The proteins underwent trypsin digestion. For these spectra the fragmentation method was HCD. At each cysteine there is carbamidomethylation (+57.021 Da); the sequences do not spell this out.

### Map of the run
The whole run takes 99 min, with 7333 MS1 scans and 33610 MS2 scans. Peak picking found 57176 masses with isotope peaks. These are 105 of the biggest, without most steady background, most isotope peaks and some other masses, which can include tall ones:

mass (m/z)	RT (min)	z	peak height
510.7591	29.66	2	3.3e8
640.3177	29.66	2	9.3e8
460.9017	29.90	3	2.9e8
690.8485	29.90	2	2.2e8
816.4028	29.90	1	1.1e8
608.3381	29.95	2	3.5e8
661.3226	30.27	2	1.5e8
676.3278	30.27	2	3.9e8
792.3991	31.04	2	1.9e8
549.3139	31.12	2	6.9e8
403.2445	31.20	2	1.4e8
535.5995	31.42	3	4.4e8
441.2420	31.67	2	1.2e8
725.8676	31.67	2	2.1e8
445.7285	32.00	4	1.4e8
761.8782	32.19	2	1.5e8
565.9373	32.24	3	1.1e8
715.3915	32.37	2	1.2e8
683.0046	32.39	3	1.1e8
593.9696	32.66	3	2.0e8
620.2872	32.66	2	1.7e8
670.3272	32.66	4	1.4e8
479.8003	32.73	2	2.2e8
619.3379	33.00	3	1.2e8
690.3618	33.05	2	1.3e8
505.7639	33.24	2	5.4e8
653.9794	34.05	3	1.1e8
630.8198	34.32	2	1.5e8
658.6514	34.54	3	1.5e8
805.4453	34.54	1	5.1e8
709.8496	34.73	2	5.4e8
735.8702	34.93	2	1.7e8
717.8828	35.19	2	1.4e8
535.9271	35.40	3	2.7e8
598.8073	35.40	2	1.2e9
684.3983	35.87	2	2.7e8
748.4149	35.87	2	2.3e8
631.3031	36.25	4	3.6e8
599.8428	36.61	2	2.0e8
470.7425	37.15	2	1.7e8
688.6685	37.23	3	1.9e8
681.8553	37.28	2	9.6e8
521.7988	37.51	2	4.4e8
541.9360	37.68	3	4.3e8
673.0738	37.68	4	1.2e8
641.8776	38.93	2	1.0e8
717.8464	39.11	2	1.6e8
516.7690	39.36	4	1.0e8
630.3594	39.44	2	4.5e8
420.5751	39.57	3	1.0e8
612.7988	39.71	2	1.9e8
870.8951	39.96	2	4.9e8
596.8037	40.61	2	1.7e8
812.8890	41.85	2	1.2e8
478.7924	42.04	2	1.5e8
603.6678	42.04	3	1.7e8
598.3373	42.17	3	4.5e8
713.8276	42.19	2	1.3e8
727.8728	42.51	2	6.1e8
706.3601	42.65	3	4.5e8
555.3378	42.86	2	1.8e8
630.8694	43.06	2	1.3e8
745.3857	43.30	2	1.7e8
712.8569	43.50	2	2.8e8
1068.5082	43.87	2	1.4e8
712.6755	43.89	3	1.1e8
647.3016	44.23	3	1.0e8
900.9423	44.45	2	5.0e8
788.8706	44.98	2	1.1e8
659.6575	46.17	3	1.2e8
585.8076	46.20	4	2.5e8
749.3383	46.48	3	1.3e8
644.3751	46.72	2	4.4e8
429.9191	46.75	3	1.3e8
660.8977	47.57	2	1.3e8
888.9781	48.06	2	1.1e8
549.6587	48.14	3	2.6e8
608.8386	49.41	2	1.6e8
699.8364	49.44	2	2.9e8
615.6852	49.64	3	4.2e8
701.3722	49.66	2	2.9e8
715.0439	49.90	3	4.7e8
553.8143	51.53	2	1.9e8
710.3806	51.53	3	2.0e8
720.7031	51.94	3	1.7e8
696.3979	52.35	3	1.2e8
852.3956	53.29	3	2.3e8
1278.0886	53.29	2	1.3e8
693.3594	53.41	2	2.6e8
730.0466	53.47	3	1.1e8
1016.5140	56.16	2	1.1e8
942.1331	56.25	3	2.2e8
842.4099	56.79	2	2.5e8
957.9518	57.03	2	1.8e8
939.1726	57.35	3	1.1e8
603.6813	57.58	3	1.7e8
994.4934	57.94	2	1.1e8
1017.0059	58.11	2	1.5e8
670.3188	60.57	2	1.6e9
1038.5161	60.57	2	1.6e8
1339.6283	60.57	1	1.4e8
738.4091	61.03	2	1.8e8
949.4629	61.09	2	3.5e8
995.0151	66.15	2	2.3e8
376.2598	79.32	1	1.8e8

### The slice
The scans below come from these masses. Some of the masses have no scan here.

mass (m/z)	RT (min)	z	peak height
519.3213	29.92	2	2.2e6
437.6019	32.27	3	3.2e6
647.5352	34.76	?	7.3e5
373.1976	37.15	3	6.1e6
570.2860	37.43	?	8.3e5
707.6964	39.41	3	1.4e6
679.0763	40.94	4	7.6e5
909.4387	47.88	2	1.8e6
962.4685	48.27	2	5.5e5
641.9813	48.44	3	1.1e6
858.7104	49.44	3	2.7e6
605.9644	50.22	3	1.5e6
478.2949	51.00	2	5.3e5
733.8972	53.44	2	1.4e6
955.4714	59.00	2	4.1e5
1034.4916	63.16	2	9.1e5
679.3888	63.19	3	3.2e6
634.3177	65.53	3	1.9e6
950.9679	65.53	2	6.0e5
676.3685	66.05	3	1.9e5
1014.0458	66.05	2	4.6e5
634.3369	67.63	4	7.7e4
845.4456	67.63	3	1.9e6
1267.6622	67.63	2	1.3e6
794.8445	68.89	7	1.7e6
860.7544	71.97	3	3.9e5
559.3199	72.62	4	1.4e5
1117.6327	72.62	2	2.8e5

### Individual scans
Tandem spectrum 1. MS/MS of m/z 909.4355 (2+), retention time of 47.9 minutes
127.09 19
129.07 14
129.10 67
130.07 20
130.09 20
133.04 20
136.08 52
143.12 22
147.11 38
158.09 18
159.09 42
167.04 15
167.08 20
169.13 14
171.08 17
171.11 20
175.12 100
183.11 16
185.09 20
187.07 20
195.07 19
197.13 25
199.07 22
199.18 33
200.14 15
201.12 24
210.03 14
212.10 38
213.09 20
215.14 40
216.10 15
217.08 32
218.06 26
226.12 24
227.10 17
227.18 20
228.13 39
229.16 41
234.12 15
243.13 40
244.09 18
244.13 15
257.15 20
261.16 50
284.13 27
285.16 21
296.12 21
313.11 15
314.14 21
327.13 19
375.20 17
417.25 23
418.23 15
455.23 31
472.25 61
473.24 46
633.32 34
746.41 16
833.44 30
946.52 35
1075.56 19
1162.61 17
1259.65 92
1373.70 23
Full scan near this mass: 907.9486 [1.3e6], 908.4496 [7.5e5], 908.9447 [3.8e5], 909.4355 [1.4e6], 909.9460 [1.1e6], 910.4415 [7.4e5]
Labelled peaks: [(133.04, "imm. C(cam)"), (158.09, "y1-NH3"), (175.12, "y1"), (200.14, "a3"), (228.13, "b3"), (285.16, "b4"), (417.25, "y3"), (633.32, "y5"), (746.41, "y6"), (833.44, "y7"), (946.52, "y8"), (1075.56, "y9"), (1162.61, "y10"), (1259.65, "y11"), (1373.70, "y12")]
Sequence: GGIGCNPSELSISELER - very strong

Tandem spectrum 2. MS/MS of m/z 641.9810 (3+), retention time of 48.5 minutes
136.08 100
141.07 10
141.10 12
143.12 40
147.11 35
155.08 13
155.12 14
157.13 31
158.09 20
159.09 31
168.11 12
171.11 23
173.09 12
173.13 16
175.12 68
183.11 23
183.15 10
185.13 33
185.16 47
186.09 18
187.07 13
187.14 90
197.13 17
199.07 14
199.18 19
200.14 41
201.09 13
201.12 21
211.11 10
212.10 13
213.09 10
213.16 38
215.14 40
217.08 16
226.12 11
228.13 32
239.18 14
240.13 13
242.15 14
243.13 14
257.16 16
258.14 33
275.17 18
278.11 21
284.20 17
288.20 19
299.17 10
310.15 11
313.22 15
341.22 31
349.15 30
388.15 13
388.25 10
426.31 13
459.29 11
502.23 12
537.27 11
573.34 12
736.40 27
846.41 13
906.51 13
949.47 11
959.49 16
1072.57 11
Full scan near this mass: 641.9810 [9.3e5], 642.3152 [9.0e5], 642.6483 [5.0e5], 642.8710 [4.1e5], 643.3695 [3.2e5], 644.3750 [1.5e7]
Labelled peaks: [(136.08, "imm. Y"), (147.11, "y1"), (187.14, "a2"), (197.13, "b2-H2O"), (215.14, "b2"), (257.16, "y2-H2O"), (258.14, "y2-NH3"), (275.17, "y2"), (299.17, "int NAI"), (349.15, "int YNA"), (388.15, "int DSNA"), (388.25, "y3"), (459.29, "y4"), (573.34, "y5"), (736.40, "y6"), (846.41, "y16-H2O^2+"), (906.51, "y8")]
Sequence: TIDSNASEAEGIYNAIQK - weak; or TIDSNASEAEGIYNALQK - weak
The I/L forms fit the peaks equally well.

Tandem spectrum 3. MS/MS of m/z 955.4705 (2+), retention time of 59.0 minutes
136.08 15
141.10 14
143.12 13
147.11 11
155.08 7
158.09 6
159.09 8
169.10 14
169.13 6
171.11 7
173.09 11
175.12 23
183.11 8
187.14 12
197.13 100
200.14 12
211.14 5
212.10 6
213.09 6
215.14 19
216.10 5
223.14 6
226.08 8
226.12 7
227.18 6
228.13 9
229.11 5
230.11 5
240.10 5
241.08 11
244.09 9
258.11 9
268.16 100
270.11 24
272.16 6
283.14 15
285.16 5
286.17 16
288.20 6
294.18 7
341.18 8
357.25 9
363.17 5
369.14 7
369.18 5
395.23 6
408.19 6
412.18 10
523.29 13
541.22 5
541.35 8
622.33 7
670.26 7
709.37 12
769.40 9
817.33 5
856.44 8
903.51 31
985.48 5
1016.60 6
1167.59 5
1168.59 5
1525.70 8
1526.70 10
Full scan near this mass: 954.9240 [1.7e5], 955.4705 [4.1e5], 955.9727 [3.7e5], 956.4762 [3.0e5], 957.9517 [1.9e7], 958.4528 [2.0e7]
Labelled peaks: [(141.10, "int PA-CO"), (143.12, "int AV-CO"), (147.11, "y1"), (155.08, "int TA-H2O"), (159.09, "imm. W"), (169.10, "int PA"), (171.11, "int AV"), (173.09, "int TA"), (187.14, "a2"), (197.13, "b2-H2O"), (212.10, "int GAT-H2O"), (215.14, "b2"), (216.10, "int NE-CO"), (226.08, "int NE-H2O"), (230.11, "int GAT"), (244.09, "int NE"), (268.16, "b3-H2O"), (272.16, "int TAV"), (283.14, "int PAN"), (286.17, "b3"), (294.18, "y2"), (395.23, "y3"), (412.18, "int PANE"), (523.29, "y5"), (541.22, "int PANEE"), (670.26, "int PANEEE"), (709.37, "y6"), (856.44, "y7"), (985.48, "y8"), (1525.70, "y13"), (1526.70, "y13 M+1")]
Sequence: ITAVPANEEEFWGATFK - very strong

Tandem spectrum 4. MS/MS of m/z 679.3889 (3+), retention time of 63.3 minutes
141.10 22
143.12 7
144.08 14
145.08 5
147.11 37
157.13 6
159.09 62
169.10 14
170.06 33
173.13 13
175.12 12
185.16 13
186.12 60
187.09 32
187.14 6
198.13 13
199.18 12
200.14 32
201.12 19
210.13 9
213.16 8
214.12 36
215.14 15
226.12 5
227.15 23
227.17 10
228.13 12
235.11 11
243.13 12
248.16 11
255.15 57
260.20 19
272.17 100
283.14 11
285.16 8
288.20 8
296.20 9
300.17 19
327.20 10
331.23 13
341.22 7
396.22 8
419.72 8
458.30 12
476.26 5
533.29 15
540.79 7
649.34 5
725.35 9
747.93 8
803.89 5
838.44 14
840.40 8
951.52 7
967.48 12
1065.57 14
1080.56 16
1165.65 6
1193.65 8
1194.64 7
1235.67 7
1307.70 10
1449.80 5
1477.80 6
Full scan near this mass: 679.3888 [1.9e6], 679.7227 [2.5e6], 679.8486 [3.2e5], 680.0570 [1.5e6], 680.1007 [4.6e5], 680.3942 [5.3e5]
Labelled peaks: [(147.11, "y1"), (186.12, "a2"), (214.12, "b2"), (248.16, "y2"), (327.20, "b3"), (396.22, "b4-H2O"), (458.30, "y4"), (649.34, "y13^2+"), (1165.65, "b13")]
Sequence: NVISIVLGGGPGTHLYPLTK - moderate

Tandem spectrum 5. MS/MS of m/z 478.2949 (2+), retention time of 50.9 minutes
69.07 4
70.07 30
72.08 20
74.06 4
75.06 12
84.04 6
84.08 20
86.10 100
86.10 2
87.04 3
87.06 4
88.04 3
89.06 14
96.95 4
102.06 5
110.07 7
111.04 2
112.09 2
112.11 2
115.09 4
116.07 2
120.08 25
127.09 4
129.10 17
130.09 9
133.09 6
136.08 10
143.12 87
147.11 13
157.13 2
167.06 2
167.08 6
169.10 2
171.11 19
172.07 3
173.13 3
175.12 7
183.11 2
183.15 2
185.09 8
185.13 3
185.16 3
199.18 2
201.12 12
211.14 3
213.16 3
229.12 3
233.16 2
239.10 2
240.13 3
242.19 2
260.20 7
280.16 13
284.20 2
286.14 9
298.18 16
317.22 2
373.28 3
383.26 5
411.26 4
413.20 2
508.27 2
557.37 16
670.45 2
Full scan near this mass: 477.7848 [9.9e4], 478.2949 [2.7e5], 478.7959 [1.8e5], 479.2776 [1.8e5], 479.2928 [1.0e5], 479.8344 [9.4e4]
Labelled peaks: [(70.07, "imm. P"), (84.08, "imm. K-NH3"), (86.10, "imm. L/I"), (88.04, "imm. D"), (129.10, "y1-H2O"), (130.09, "y1-NH3"), (143.12, "a2"), (147.11, "y1"), (167.08, "int PS-H2O"), (171.11, "b2"), (173.13, "int SL-CO"), (183.11, "int SL-H2O"), (183.15, "int IP-CO"), (185.09, "int PS"), (201.12, "int SL"), (211.14, "int IP"), (229.12, "int ID"), (242.19, "y2-H2O"), (260.20, "y2"), (280.16, "int IPS-H2O"), (286.14, "b3"), (298.18, "int IPS"), (373.28, "y3"), (411.26, "int IPSL"), (413.20, "int DIPS"), (557.37, "y5"), (670.45, "y6")]
Sequence: GIDIPSLLK - very strong

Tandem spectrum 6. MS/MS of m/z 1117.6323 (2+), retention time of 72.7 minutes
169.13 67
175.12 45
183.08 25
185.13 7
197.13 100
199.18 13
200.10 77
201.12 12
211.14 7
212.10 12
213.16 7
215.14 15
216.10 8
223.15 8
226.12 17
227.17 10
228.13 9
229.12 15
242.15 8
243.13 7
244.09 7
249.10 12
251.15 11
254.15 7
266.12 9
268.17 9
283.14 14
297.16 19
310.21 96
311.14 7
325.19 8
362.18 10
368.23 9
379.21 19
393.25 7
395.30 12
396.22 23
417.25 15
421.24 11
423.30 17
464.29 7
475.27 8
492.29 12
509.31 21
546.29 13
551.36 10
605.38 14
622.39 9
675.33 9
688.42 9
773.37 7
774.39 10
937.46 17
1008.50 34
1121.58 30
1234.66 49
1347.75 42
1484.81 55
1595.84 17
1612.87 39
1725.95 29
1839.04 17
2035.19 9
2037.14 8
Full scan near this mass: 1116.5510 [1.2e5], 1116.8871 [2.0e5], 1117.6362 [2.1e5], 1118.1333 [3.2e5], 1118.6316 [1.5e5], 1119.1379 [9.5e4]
Labelled peaks: [(169.13, "int PV-CO"), (175.12, "y1"), (183.08, "b2-NH3"), (185.13, "int LA"), (197.13, "int PV"), (199.18, "int LL-CO"), (200.10, "b2"), (201.12, "int VE-CO"), (213.16, "int VL"), (215.14, "int EI-CO"), (223.15, "int HL-CO"), (226.12, "int QP"), (227.17, "int LL"), (229.12, "int VE"), (242.15, "int LQ"), (243.13, "int EI"), (251.15, "int HL"), (266.12, "int QH"), (297.16, "b3"), (310.21, "int PVL"), (325.19, "int QPV"), (368.23, "a4"), (379.21, "int LQH"), (396.22, "b4"), (417.25, "y3"), (423.30, "int PVLL"), (492.29, "b9-NH3^2+"), (509.31, "b5"), (546.29, "y4"), (551.36, "int PVLLQ"), (622.39, "b6"), (675.33, "y5"), (774.39, "y6"), (937.46, "y7"), (1008.50, "y8"), (1121.58, "y9"), (1234.66, "y10"), (1347.75, "y11"), (1484.81, "y12"), (1595.84, "y13-NH3"), (1612.87, "y13"), (1725.95, "y14"), (1839.04, "y15")]
Sequence: AQPVLLQHLLLAYVEEIER - very strong

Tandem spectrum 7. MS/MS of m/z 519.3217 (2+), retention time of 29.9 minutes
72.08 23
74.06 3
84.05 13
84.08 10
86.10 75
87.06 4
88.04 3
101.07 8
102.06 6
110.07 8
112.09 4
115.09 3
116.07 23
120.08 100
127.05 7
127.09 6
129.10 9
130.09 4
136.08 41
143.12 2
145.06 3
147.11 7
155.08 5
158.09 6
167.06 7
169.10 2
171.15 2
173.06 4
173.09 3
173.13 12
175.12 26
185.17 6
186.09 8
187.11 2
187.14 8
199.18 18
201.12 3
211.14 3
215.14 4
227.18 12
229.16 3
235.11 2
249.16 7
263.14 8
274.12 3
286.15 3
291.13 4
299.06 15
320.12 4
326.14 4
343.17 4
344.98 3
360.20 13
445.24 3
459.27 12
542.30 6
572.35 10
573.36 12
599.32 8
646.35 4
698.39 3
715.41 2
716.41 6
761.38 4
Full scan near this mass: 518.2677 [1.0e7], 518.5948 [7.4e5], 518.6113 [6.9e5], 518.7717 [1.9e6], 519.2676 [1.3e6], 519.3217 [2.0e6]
Labelled peaks: [(72.08, "imm. V"), (84.08, "imm. K-NH3"), (86.10, "imm. L/I"), (129.10, "y1-H2O"), (130.09, "y1-NH3"), (147.11, "y1"), (187.11, "y2-NH3"), (199.18, "a2"), (227.18, "b2"), (263.14, "y6-NH3^2+"), (445.24, "y5"), (542.30, "y6"), (599.32, "y7"), (698.39, "y8")]
Sequence: LILVGPPGSGK - very strong

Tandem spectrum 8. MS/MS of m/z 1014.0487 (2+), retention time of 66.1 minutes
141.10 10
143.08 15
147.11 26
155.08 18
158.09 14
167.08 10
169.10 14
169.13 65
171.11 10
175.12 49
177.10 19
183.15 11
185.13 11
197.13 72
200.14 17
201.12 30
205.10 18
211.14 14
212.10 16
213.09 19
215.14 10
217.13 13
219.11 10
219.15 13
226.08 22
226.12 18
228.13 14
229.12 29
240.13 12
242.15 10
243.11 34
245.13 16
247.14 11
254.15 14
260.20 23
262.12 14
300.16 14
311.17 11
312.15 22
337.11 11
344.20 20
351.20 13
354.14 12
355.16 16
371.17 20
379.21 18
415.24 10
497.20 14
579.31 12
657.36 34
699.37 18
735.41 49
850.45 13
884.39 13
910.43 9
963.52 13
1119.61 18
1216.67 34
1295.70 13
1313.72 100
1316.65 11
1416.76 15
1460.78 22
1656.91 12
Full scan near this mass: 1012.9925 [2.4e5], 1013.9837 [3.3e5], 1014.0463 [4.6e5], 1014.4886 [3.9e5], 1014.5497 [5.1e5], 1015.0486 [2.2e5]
Labelled peaks: [(143.08, "b2"), (158.09, "y1-NH3"), (175.12, "y1"), (254.15, "int PGV"), (300.16, "int AID"), (312.15, "int DPV"), (344.20, "int PVF"), (351.20, "int PPGV"), (579.31, "int PPGVID"), (657.36, "y12^2+"), (735.41, "y6"), (850.45, "y7"), (963.52, "y8"), (1119.61, "y10"), (1216.67, "y11"), (1295.70, "y12-H2O"), (1313.72, "y12"), (1460.78, "y13"), (1656.91, "y15")]
Sequence: AAIDPVFPPGVIDVYGIQR - very strong

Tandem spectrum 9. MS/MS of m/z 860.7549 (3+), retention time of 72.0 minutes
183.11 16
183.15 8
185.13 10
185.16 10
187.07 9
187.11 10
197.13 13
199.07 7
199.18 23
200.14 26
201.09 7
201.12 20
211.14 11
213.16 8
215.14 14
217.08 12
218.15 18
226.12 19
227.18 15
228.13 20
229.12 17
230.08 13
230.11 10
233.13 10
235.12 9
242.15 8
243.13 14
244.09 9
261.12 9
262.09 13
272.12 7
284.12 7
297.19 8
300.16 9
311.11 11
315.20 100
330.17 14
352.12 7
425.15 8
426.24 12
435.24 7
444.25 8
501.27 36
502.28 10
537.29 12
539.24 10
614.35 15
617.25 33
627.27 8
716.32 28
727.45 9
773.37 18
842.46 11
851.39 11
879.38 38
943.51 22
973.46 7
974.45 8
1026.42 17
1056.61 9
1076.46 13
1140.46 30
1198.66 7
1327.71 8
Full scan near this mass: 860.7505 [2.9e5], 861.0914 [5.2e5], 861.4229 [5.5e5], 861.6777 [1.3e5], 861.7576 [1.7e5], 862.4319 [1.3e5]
Labelled peaks: [(185.13, "int AL"), (187.07, "int GE"), (197.13, "int LT-H2O"), (199.07, "b2-H2O"), (199.18, "int LI-CO"), (200.14, "y2-H2O"), (201.09, "int EA"), (201.12, "y2-NH3"), (215.14, "int LT"), (217.08, "b2"), (218.15, "y2"), (227.18, "int LI"), (228.13, "int NI"), (229.12, "int DL"), (243.13, "int IE"), (262.09, "int M[+15.9949]N"), (272.12, "int EAA"), (284.12, "int GEP"), (297.19, "y3-H2O"), (300.16, "int IGE"), (311.11, "int YM[+15.9949]"), (315.20, "y3"), (425.15, "int YM[+15.9949]N"), (444.25, "y4"), (501.27, "y5"), (614.35, "y6"), (617.25, "b5"), (627.27, "b10^2+"), (716.32, "b6"), (842.46, "y8"), (851.39, "a7"), (879.38, "b7"), (943.51, "y9"), (1026.42, "b8"), (1076.46, "b9-CH4SO"), (1140.46, "b9"), (1198.66, "y12"), (1327.71, "y13")]
Sequence: TDREDVYM[+15.9949]NIEAALTDLIGEPAK - very strong

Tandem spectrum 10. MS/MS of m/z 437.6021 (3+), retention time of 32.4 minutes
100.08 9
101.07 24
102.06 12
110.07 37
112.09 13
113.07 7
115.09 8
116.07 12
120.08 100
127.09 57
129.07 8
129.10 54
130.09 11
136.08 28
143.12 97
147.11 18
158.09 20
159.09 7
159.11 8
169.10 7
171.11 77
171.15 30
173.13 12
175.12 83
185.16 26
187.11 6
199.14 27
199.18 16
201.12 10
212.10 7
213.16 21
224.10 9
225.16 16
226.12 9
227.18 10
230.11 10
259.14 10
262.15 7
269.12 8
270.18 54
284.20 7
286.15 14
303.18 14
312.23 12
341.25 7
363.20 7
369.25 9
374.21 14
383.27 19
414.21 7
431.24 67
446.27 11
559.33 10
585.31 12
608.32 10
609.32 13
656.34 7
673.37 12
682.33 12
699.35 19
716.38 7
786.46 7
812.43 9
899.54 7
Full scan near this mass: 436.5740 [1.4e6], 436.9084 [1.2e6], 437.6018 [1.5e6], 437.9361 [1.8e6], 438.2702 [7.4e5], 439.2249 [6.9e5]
Labelled peaks: no ion series assigned
Sequence: no confident match

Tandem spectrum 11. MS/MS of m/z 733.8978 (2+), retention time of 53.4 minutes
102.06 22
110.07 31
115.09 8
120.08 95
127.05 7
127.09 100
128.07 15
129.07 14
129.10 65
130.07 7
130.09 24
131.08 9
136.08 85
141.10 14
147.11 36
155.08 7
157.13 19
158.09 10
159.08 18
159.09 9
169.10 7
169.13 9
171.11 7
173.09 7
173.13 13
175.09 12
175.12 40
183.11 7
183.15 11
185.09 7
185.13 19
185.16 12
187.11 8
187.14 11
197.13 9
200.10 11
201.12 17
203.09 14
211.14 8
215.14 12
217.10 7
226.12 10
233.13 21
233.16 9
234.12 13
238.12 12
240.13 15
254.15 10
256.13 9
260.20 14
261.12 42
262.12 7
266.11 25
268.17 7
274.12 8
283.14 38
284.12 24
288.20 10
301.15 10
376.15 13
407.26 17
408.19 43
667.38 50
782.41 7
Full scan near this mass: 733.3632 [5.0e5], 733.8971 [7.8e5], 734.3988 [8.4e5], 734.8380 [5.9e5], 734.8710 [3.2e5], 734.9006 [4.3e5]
Labelled peaks: [(102.06, "a1"), (120.08, "imm. F"), (129.10, "y1-H2O"), (130.09, "y1-NH3"), (136.08, "imm. Y"), (147.11, "y1"), (260.20, "y2"), (283.14, "b2-H2O"), (284.12, "b2-NH3"), (301.15, "b2"), (376.15, "int DPY"), (407.26, "y3"), (408.19, "int PYF"), (667.38, "y5"), (782.41, "y6")]
Sequence: EK[+43.0058]LGTIDPYFIK - moderate; or [+43.0058]-EKLGTIDPYFIK - very weak
The peaks do not settle the modification site.

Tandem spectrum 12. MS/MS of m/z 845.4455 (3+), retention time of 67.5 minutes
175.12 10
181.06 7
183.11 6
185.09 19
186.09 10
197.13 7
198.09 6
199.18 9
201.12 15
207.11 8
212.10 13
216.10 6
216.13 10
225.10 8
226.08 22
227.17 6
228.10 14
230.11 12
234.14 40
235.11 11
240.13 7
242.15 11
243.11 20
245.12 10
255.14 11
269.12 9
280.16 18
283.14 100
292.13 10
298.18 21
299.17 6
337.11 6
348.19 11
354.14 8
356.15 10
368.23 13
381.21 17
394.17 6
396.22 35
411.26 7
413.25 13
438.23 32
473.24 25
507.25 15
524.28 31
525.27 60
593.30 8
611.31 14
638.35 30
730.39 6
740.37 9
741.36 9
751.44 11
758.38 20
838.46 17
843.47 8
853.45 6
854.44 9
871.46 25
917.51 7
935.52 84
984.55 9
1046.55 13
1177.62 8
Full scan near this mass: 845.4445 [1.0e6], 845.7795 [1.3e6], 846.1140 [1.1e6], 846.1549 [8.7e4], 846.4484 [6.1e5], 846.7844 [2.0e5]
Labelled peaks: [(183.11, "int LS-H2O"), (185.09, "int PS"), (186.09, "int GQ"), (198.09, "int QS-H2O"), (199.18, "int LL-CO"), (201.12, "int LS"), (207.11, "int SF-CO"), (212.10, "int TQ-H2O"), (216.10, "int QS"), (216.13, "y2-H2O"), (227.17, "int LL"), (230.11, "int TQ"), (234.14, "y2"), (235.11, "int SF"), (242.15, "int QL"), (243.11, "int QN"), (255.14, "a3"), (280.16, "int PSL-H2O"), (283.14, "b3"), (292.13, "int SGF"), (298.18, "int PSL"), (348.19, "int SFL"), (368.23, "a4"), (381.21, "y3"), (396.22, "b4"), (411.26, "int PSLL"), (438.23, "y4"), (507.25, "b5-NH3"), (524.28, "b5"), (525.27, "y5"), (593.30, "b6-H2O"), (611.31, "b6"), (638.35, "y6"), (730.39, "a7"), (740.37, "b7-H2O"), (751.44, "y7"), (758.38, "b7"), (838.46, "y8"), (843.47, "a8"), (853.45, "b8-H2O"), (854.44, "b8-NH3"), (871.46, "b8"), (917.51, "y9-H2O"), (935.52, "y9"), (984.55, "b9"), (1046.55, "y10-NH3"), (1177.62, "y11")]
Sequence: PGQLQSFLLSGTQNQPSLLSGFSK - very strong

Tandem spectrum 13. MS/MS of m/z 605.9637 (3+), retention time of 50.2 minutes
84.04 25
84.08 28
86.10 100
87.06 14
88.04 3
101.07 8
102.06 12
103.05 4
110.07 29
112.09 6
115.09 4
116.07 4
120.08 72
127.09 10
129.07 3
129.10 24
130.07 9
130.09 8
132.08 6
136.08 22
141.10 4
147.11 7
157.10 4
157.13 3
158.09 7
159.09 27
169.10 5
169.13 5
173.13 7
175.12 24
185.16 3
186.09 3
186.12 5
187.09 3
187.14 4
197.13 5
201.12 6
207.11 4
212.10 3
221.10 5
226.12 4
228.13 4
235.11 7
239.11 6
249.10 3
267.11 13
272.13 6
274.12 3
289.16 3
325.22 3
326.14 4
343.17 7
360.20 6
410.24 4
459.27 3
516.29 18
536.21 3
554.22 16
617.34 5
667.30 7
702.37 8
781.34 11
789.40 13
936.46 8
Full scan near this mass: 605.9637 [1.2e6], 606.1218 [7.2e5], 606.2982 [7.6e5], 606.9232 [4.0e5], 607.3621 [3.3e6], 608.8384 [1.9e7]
Labelled peaks: [(84.04, "imm. E-H2O"), (86.10, "imm. L/I"), (87.06, "imm. N"), (88.04, "imm. D"), (102.06, "imm. E"), (110.07, "imm. H"), (112.09, "imm. R-NH3"), (120.08, "imm. F"), (129.10, "int GV-CO"), (157.10, "int GV"), (158.09, "y1-NH3"), (159.09, "imm. W"), (175.12, "y1"), (186.09, "int AN"), (207.11, "int FS-CO"), (228.13, "int IN"), (235.11, "int FS"), (239.11, "a2"), (249.10, "b2-H2O"), (267.11, "b2"), (272.13, "y2-NH3"), (274.12, "int SW"), (289.16, "y2"), (343.17, "y3-NH3"), (360.20, "y3"), (459.27, "y4"), (516.29, "y5"), (536.21, "b5-H2O"), (554.22, "b5"), (667.30, "b6"), (702.37, "y6"), (781.34, "b7"), (789.40, "y7"), (936.46, "y8")]
Sequence: HETADINVFSWGVANR - very strong

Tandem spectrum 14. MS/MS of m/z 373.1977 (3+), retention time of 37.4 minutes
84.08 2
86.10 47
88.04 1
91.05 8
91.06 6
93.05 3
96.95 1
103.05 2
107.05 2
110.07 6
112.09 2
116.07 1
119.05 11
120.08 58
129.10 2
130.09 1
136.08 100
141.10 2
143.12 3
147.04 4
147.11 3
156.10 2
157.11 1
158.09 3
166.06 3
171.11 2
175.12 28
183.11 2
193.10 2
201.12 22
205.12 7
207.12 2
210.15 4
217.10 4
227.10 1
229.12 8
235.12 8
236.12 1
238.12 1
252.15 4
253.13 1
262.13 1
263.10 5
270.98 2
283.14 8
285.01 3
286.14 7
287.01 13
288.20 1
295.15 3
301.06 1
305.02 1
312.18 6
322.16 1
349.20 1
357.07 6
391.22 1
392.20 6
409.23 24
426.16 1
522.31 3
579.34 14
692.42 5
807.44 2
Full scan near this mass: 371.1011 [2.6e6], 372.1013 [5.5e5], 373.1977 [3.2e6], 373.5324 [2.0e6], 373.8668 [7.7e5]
Labelled peaks: [(86.10, "imm. L/I"), (88.04, "imm. D"), (110.07, "imm. H"), (112.09, "imm. R-NH3"), (120.08, "imm. F"), (136.08, "imm. Y"), (143.12, "int LG-CO"), (157.11, "y1-H2O"), (158.09, "y1-NH3"), (171.11, "int LG"), (175.12, "y1"), (201.12, "int DL-CO"), (205.12, "y3^2+"), (229.12, "int DL"), (263.10, "int FD"), (283.14, "a2"), (286.14, "int DLG"), (295.15, "y2-NH3"), (312.18, "y2"), (391.22, "y3-H2O"), (392.20, "y3-NH3"), (409.23, "y3"), (426.16, "b3"), (522.31, "y4"), (579.34, "y5"), (692.42, "y6"), (807.44, "y7")]
Sequence: YFDLGLPHR - very strong

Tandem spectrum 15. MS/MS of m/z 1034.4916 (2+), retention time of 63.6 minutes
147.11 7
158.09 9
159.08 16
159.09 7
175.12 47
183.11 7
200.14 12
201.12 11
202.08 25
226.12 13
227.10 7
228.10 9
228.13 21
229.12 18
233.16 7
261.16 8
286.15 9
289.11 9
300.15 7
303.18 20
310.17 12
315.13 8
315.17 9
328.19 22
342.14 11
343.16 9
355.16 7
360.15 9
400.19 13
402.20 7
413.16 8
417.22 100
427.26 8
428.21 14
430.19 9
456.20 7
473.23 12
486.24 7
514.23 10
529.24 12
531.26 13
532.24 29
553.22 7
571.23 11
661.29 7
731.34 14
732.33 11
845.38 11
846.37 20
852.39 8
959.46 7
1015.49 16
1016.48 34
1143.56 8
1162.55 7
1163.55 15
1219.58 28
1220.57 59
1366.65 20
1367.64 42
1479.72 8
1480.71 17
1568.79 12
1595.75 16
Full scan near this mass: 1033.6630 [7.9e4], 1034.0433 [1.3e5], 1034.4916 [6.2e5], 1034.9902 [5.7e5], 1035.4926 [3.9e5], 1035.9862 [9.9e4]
Labelled peaks: [(158.09, "y1-NH3"), (159.08, "b2"), (175.12, "y1"), (200.14, "int NL-CO"), (201.12, "int LD-CO"), (202.08, "int SN"), (228.10, "b3-H2O"), (228.13, "int NL"), (229.12, "int LD"), (233.16, "int LF-CO"), (261.16, "int LF"), (286.15, "y2-NH3"), (289.11, "int SSN"), (303.18, "y2"), (315.13, "int NAE"), (315.17, "int SNL"), (342.14, "b4-H2O"), (343.16, "int NLD"), (360.15, "b4"), (400.19, "y3-NH3"), (402.20, "int SSNL"), (417.22, "y3"), (428.21, "int INAE"), (430.19, "int SNLD"), (456.20, "b5-NH3"), (473.23, "b5"), (514.23, "y4-H2O"), (532.24, "y4"), (571.23, "b6-NH3"), (661.29, "y5"), (732.33, "y6"), (846.37, "y7"), (959.46, "y8"), (1016.48, "y9"), (1163.55, "y10"), (1220.57, "y11"), (1367.64, "y12"), (1480.71, "y13"), (1595.75, "y14")]
Sequence: ASSNLDLFGFGINAEN[+0.9840]NQR - moderate; or ASSNLDLFGFGINAENN[+0.9840]QR - very weak; or ASSNLDLFGFGIN[+0.9840]AENNQR - very weak
The peaks do not settle the modification site.

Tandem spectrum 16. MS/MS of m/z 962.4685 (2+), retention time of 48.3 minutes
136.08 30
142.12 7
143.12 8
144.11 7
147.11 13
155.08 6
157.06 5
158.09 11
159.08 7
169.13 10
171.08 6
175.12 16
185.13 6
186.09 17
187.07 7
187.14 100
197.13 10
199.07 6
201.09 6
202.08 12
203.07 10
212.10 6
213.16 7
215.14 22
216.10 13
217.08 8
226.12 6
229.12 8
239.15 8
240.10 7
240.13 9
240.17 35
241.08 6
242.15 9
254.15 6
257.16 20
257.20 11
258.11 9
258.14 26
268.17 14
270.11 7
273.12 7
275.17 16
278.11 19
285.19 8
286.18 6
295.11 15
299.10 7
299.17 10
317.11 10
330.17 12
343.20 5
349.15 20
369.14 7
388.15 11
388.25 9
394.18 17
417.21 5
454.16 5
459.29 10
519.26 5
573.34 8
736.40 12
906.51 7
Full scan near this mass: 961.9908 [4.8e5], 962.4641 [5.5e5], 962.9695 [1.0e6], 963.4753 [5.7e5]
Labelled peaks: [(136.08, "imm. Y"), (147.11, "y1"), (187.14, "a2"), (197.13, "b2-H2O"), (215.14, "b2"), (240.10, "int AEG-H2O"), (257.16, "y2-H2O"), (258.11, "int AEG"), (258.14, "y2-NH3"), (273.12, "int SNA"), (275.17, "y2"), (299.10, "int DSN-H2O"), (299.17, "int NAI"), (317.11, "int DSN"), (330.17, "b3"), (349.15, "int YNA"), (388.15, "int DSNA"), (388.25, "y3"), (459.29, "y4"), (573.34, "y5"), (736.40, "y6"), (906.51, "y8")]
Sequence: TIDSNASEAEGIYNAIQK - weak; or TIDSNASEAEGIYNALQK - weak
The I/L forms fit the peaks equally well.

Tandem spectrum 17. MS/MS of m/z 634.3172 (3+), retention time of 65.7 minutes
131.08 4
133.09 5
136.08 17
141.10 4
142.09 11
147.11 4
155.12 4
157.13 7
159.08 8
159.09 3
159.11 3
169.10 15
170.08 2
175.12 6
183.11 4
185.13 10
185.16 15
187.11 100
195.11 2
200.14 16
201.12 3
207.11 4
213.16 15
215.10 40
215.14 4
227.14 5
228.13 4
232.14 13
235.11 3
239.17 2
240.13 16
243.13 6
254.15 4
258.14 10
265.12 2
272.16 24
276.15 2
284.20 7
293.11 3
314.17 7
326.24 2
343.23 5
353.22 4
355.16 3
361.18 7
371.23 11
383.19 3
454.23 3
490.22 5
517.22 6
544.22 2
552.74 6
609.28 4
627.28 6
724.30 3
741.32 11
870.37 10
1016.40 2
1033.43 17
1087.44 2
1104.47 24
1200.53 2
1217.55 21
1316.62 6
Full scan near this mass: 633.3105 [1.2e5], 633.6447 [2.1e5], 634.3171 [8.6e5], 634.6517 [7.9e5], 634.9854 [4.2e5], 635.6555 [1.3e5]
Labelled peaks: [(131.08, "int SA-CO"), (136.08, "imm. Y"), (157.13, "int AL-CO"), (159.08, "int SA"), (175.12, "y1"), (185.13, "int AL"), (185.16, "int LV-CO"), (187.11, "a2"), (207.11, "int AY-CO"), (213.16, "int LV"), (215.10, "b2"), (232.14, "y2"), (235.11, "int AY"), (240.13, "int VSA-H2O"), (254.15, "int SAL-H2O"), (258.14, "int VSA"), (265.12, "int YE-CO"), (272.16, "int SAL"), (284.20, "int ALV"), (293.11, "int YE"), (314.17, "b3"), (326.24, "int LVL"), (361.18, "y3"), (371.23, "int VSAL"), (383.19, "b4-H2O"), (454.23, "b5-H2O"), (490.22, "y4"), (517.22, "y8^2+"), (544.22, "y9-NH3^2+"), (552.74, "y9^2+"), (609.28, "y10^2+"), (627.28, "y5"), (724.30, "y6-NH3"), (741.32, "y6"), (870.37, "y7"), (1016.40, "y8-NH3"), (1033.43, "y8"), (1087.44, "y9-NH3"), (1104.47, "y9"), (1200.53, "y10-NH3"), (1217.55, "y10"), (1316.62, "y11")]
Sequence: DVVSALVLAYENHEEGR - very strong

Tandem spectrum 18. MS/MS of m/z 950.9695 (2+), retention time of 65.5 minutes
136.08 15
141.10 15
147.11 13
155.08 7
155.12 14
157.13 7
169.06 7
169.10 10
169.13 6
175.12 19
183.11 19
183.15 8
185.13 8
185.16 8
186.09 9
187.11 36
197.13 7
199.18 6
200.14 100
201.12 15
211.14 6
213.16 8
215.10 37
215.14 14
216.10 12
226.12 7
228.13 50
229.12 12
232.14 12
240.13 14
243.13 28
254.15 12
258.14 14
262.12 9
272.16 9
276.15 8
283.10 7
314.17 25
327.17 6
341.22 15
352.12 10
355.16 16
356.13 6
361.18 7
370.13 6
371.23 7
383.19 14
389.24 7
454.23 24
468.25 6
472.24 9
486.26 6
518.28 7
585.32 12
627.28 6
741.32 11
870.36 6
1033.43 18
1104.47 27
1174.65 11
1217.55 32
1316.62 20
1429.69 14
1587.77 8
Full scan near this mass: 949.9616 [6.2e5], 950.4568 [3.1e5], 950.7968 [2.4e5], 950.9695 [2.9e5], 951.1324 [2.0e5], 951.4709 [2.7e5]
Same neutral mass as scan 17, in a different charge state and at about the same time. Shared peaks include scan 17's y3, y5, y6, y7, y8, y9, y10 and y11.
Labelled peaks: [(136.08, "imm. Y"), (175.12, "y1"), (187.11, "a2"), (215.10, "b2"), (232.14, "y2"), (240.13, "int VSA-H2O"), (254.15, "int SAL-H2O"), (258.14, "int VSA"), (272.16, "int SAL"), (314.17, "b3"), (361.18, "y3"), (371.23, "int VSAL"), (383.19, "b4-H2O"), (454.23, "b5-H2O"), (472.24, "b5"), (585.32, "b6"), (627.28, "y5"), (741.32, "y6"), (870.36, "y7"), (1033.43, "y8"), (1104.47, "y9"), (1217.55, "y10"), (1316.62, "y11"), (1429.69, "y12"), (1587.77, "y14")]
Sequence: DVVSALVLAYENHEEGR - very strong

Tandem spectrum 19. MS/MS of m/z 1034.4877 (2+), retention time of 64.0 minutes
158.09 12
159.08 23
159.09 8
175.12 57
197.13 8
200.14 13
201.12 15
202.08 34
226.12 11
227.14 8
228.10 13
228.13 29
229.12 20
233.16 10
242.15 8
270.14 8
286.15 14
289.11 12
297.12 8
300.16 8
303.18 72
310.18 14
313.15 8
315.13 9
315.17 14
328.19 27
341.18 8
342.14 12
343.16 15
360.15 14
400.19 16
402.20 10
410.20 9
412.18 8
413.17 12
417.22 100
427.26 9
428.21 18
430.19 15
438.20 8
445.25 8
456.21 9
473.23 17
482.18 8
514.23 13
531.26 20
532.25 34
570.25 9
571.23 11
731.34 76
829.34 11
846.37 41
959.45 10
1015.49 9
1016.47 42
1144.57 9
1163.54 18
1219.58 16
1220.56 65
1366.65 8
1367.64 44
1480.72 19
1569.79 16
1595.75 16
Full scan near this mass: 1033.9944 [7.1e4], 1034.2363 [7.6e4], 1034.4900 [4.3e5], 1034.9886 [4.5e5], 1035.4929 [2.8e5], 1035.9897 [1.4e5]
Labelled peaks: [(158.09, "y1-NH3"), (159.08, "b2"), (175.12, "y1"), (200.14, "int NL-CO"), (201.12, "int LD-CO"), (202.08, "int SN"), (228.10, "b3-H2O"), (228.13, "int NL"), (229.12, "int LD"), (286.15, "y2-NH3"), (289.11, "int SSN"), (297.12, "int AEN-H2O"), (300.16, "int IN[+0.9840]A"), (303.18, "y2"), (315.13, "int AEN"), (315.17, "int SNL"), (342.14, "b4-H2O"), (343.16, "int NLD"), (360.15, "b4"), (400.19, "y3-NH3"), (402.20, "int SSNL"), (417.22, "y3"), (430.19, "int SNLD"), (456.21, "b5-NH3"), (473.23, "b5"), (514.23, "y4-NH3"), (531.26, "y4"), (570.25, "b6-H2O"), (571.23, "b6-NH3"), (731.34, "y6"), (829.34, "y7-NH3"), (846.37, "y7"), (959.45, "y8"), (1016.47, "y9"), (1163.54, "y10"), (1220.56, "y11"), (1367.64, "y12"), (1480.72, "y13"), (1595.75, "y14")]
Sequence: ASSNLDLFGFGIN[+0.9840]AENNQR - strong

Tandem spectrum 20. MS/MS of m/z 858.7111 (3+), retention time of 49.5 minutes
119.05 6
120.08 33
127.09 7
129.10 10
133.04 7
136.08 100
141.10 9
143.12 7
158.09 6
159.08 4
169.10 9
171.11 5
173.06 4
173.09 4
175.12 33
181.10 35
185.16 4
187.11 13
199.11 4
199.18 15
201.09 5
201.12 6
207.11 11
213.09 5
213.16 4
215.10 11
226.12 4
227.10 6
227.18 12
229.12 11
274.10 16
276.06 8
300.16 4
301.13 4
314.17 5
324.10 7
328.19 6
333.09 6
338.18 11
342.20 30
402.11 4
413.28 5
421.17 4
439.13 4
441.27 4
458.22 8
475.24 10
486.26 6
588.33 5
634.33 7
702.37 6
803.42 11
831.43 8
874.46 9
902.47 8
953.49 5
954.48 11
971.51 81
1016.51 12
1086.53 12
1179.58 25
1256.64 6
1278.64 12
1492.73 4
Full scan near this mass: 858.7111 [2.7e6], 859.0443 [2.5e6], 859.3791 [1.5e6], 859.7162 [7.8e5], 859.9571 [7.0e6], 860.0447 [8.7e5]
Labelled peaks: [(120.08, "imm. F"), (133.04, "imm. C(cam)"), (136.08, "imm. Y"), (141.10, "int PA-CO"), (143.12, "int AV-CO"), (158.09, "y1-NH3"), (159.08, "int TG"), (169.10, "int PA"), (171.11, "int AV"), (173.06, "int DG"), (173.09, "int AT"), (175.12, "y1"), (187.11, "int DV-CO"), (201.09, "int EA"), (201.12, "int VE-CO"), (213.09, "int DP"), (215.10, "int DV"), (229.12, "int VE"), (274.10, "int TGD"), (276.06, "int CD"), (300.16, "int VEA"), (301.13, "int HY"), (324.10, "b2"), (333.09, "int CDG"), (338.18, "y2"), (421.17, "int FTGD"), (439.13, "b3"), (458.22, "y3-NH3"), (475.24, "y3"), (486.26, "y8^2+"), (588.33, "y4"), (634.33, "int PATNLH"), (702.37, "y5"), (803.42, "y6"), (874.46, "y7"), (953.49, "y8-H2O"), (954.48, "y8-NH3"), (971.51, "y8"), (1086.53, "y9"), (1256.64, "y11")]
Sequence: YCDGSSFTGDVEAVDPATNLHYR - very strong

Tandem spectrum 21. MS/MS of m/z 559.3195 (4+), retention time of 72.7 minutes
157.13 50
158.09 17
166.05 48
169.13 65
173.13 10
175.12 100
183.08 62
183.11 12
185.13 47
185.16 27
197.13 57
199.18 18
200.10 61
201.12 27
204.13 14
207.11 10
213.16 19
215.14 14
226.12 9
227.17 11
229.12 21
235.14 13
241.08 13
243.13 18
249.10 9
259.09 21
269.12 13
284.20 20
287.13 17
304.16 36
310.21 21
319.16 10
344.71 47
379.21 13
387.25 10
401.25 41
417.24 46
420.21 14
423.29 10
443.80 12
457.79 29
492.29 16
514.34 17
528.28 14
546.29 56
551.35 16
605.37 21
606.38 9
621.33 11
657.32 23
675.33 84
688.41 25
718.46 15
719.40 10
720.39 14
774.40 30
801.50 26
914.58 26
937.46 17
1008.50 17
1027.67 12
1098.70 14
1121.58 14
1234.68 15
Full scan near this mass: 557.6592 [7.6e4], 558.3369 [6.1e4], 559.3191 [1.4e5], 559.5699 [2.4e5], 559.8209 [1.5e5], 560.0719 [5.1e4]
Same neutral mass as scan 6, at another charge and at about the same time. The peaks in common include that scan's y3, y4, y5, y6, y7, y8, y9 and y10.
Labelled peaks: [(158.09, "y1-NH3"), (175.12, "y1"), (183.08, "b2-NH3"), (200.10, "b2"), (287.13, "y2-NH3"), (304.16, "y2"), (310.21, "int PVL"), (379.21, "int LQH"), (417.24, "y3"), (423.29, "int PVLL"), (492.29, "b9-NH3^2+"), (528.28, "y4-H2O"), (546.29, "y4"), (551.35, "int PVLLQ"), (605.37, "b6-NH3"), (657.32, "y5-H2O"), (675.33, "y5"), (688.41, "int PVLLQH"), (774.40, "y6"), (937.46, "y7"), (1008.50, "y8"), (1121.58, "y9"), (1234.68, "y10")]
Sequence: AQPVLLQHLLLAYVEEIER - very strong

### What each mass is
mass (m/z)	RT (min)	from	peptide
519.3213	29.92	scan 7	LILVGPPGSGK
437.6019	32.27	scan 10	unknown
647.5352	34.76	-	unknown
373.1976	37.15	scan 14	YFDLGLPHR
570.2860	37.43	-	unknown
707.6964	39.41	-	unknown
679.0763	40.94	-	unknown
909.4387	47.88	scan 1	GGIGCNPSELSISELER
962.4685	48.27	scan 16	TIDSNASEAEGIYNAIQK (I or L uncertain)
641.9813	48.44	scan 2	TIDSNASEAEGIYNAIQK (I or L uncertain)
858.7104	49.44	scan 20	YCDGSSFTGDVEAVDPATNLHYR
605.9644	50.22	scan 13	HETADINVFSWGVANR
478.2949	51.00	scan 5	GIDIPSLLK
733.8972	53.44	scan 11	EK[+43.0058]LGTIDPYFIK (site uncertain)
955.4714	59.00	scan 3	ITAVPANEEEFWGATFK
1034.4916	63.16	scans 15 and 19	ASSNLDLFGFGIN[+0.9840]AENNQR
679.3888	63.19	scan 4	NVISIVLGGGPGTHLYPLTK (uncertain)
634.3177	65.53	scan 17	DVVSALVLAYENHEEGR
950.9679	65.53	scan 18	DVVSALVLAYENHEEGR
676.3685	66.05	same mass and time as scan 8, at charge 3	AAIDPVFPPGVIDVYGIQR
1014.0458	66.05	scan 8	AAIDPVFPPGVIDVYGIQR
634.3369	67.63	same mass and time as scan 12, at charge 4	PGQLQSFLLSGTQNQPSLLSGFSK
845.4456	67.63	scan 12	PGQLQSFLLSGTQNQPSLLSGFSK
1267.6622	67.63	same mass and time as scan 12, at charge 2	PGQLQSFLLSGTQNQPSLLSGFSK
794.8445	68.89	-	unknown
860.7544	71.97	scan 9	TDREDVYM[+15.9949]NIEAALTDLIGEPAK
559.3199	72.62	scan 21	AQPVLLQHLLLAYVEEIER
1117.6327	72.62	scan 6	AQPVLLQHLLLAYVEEIER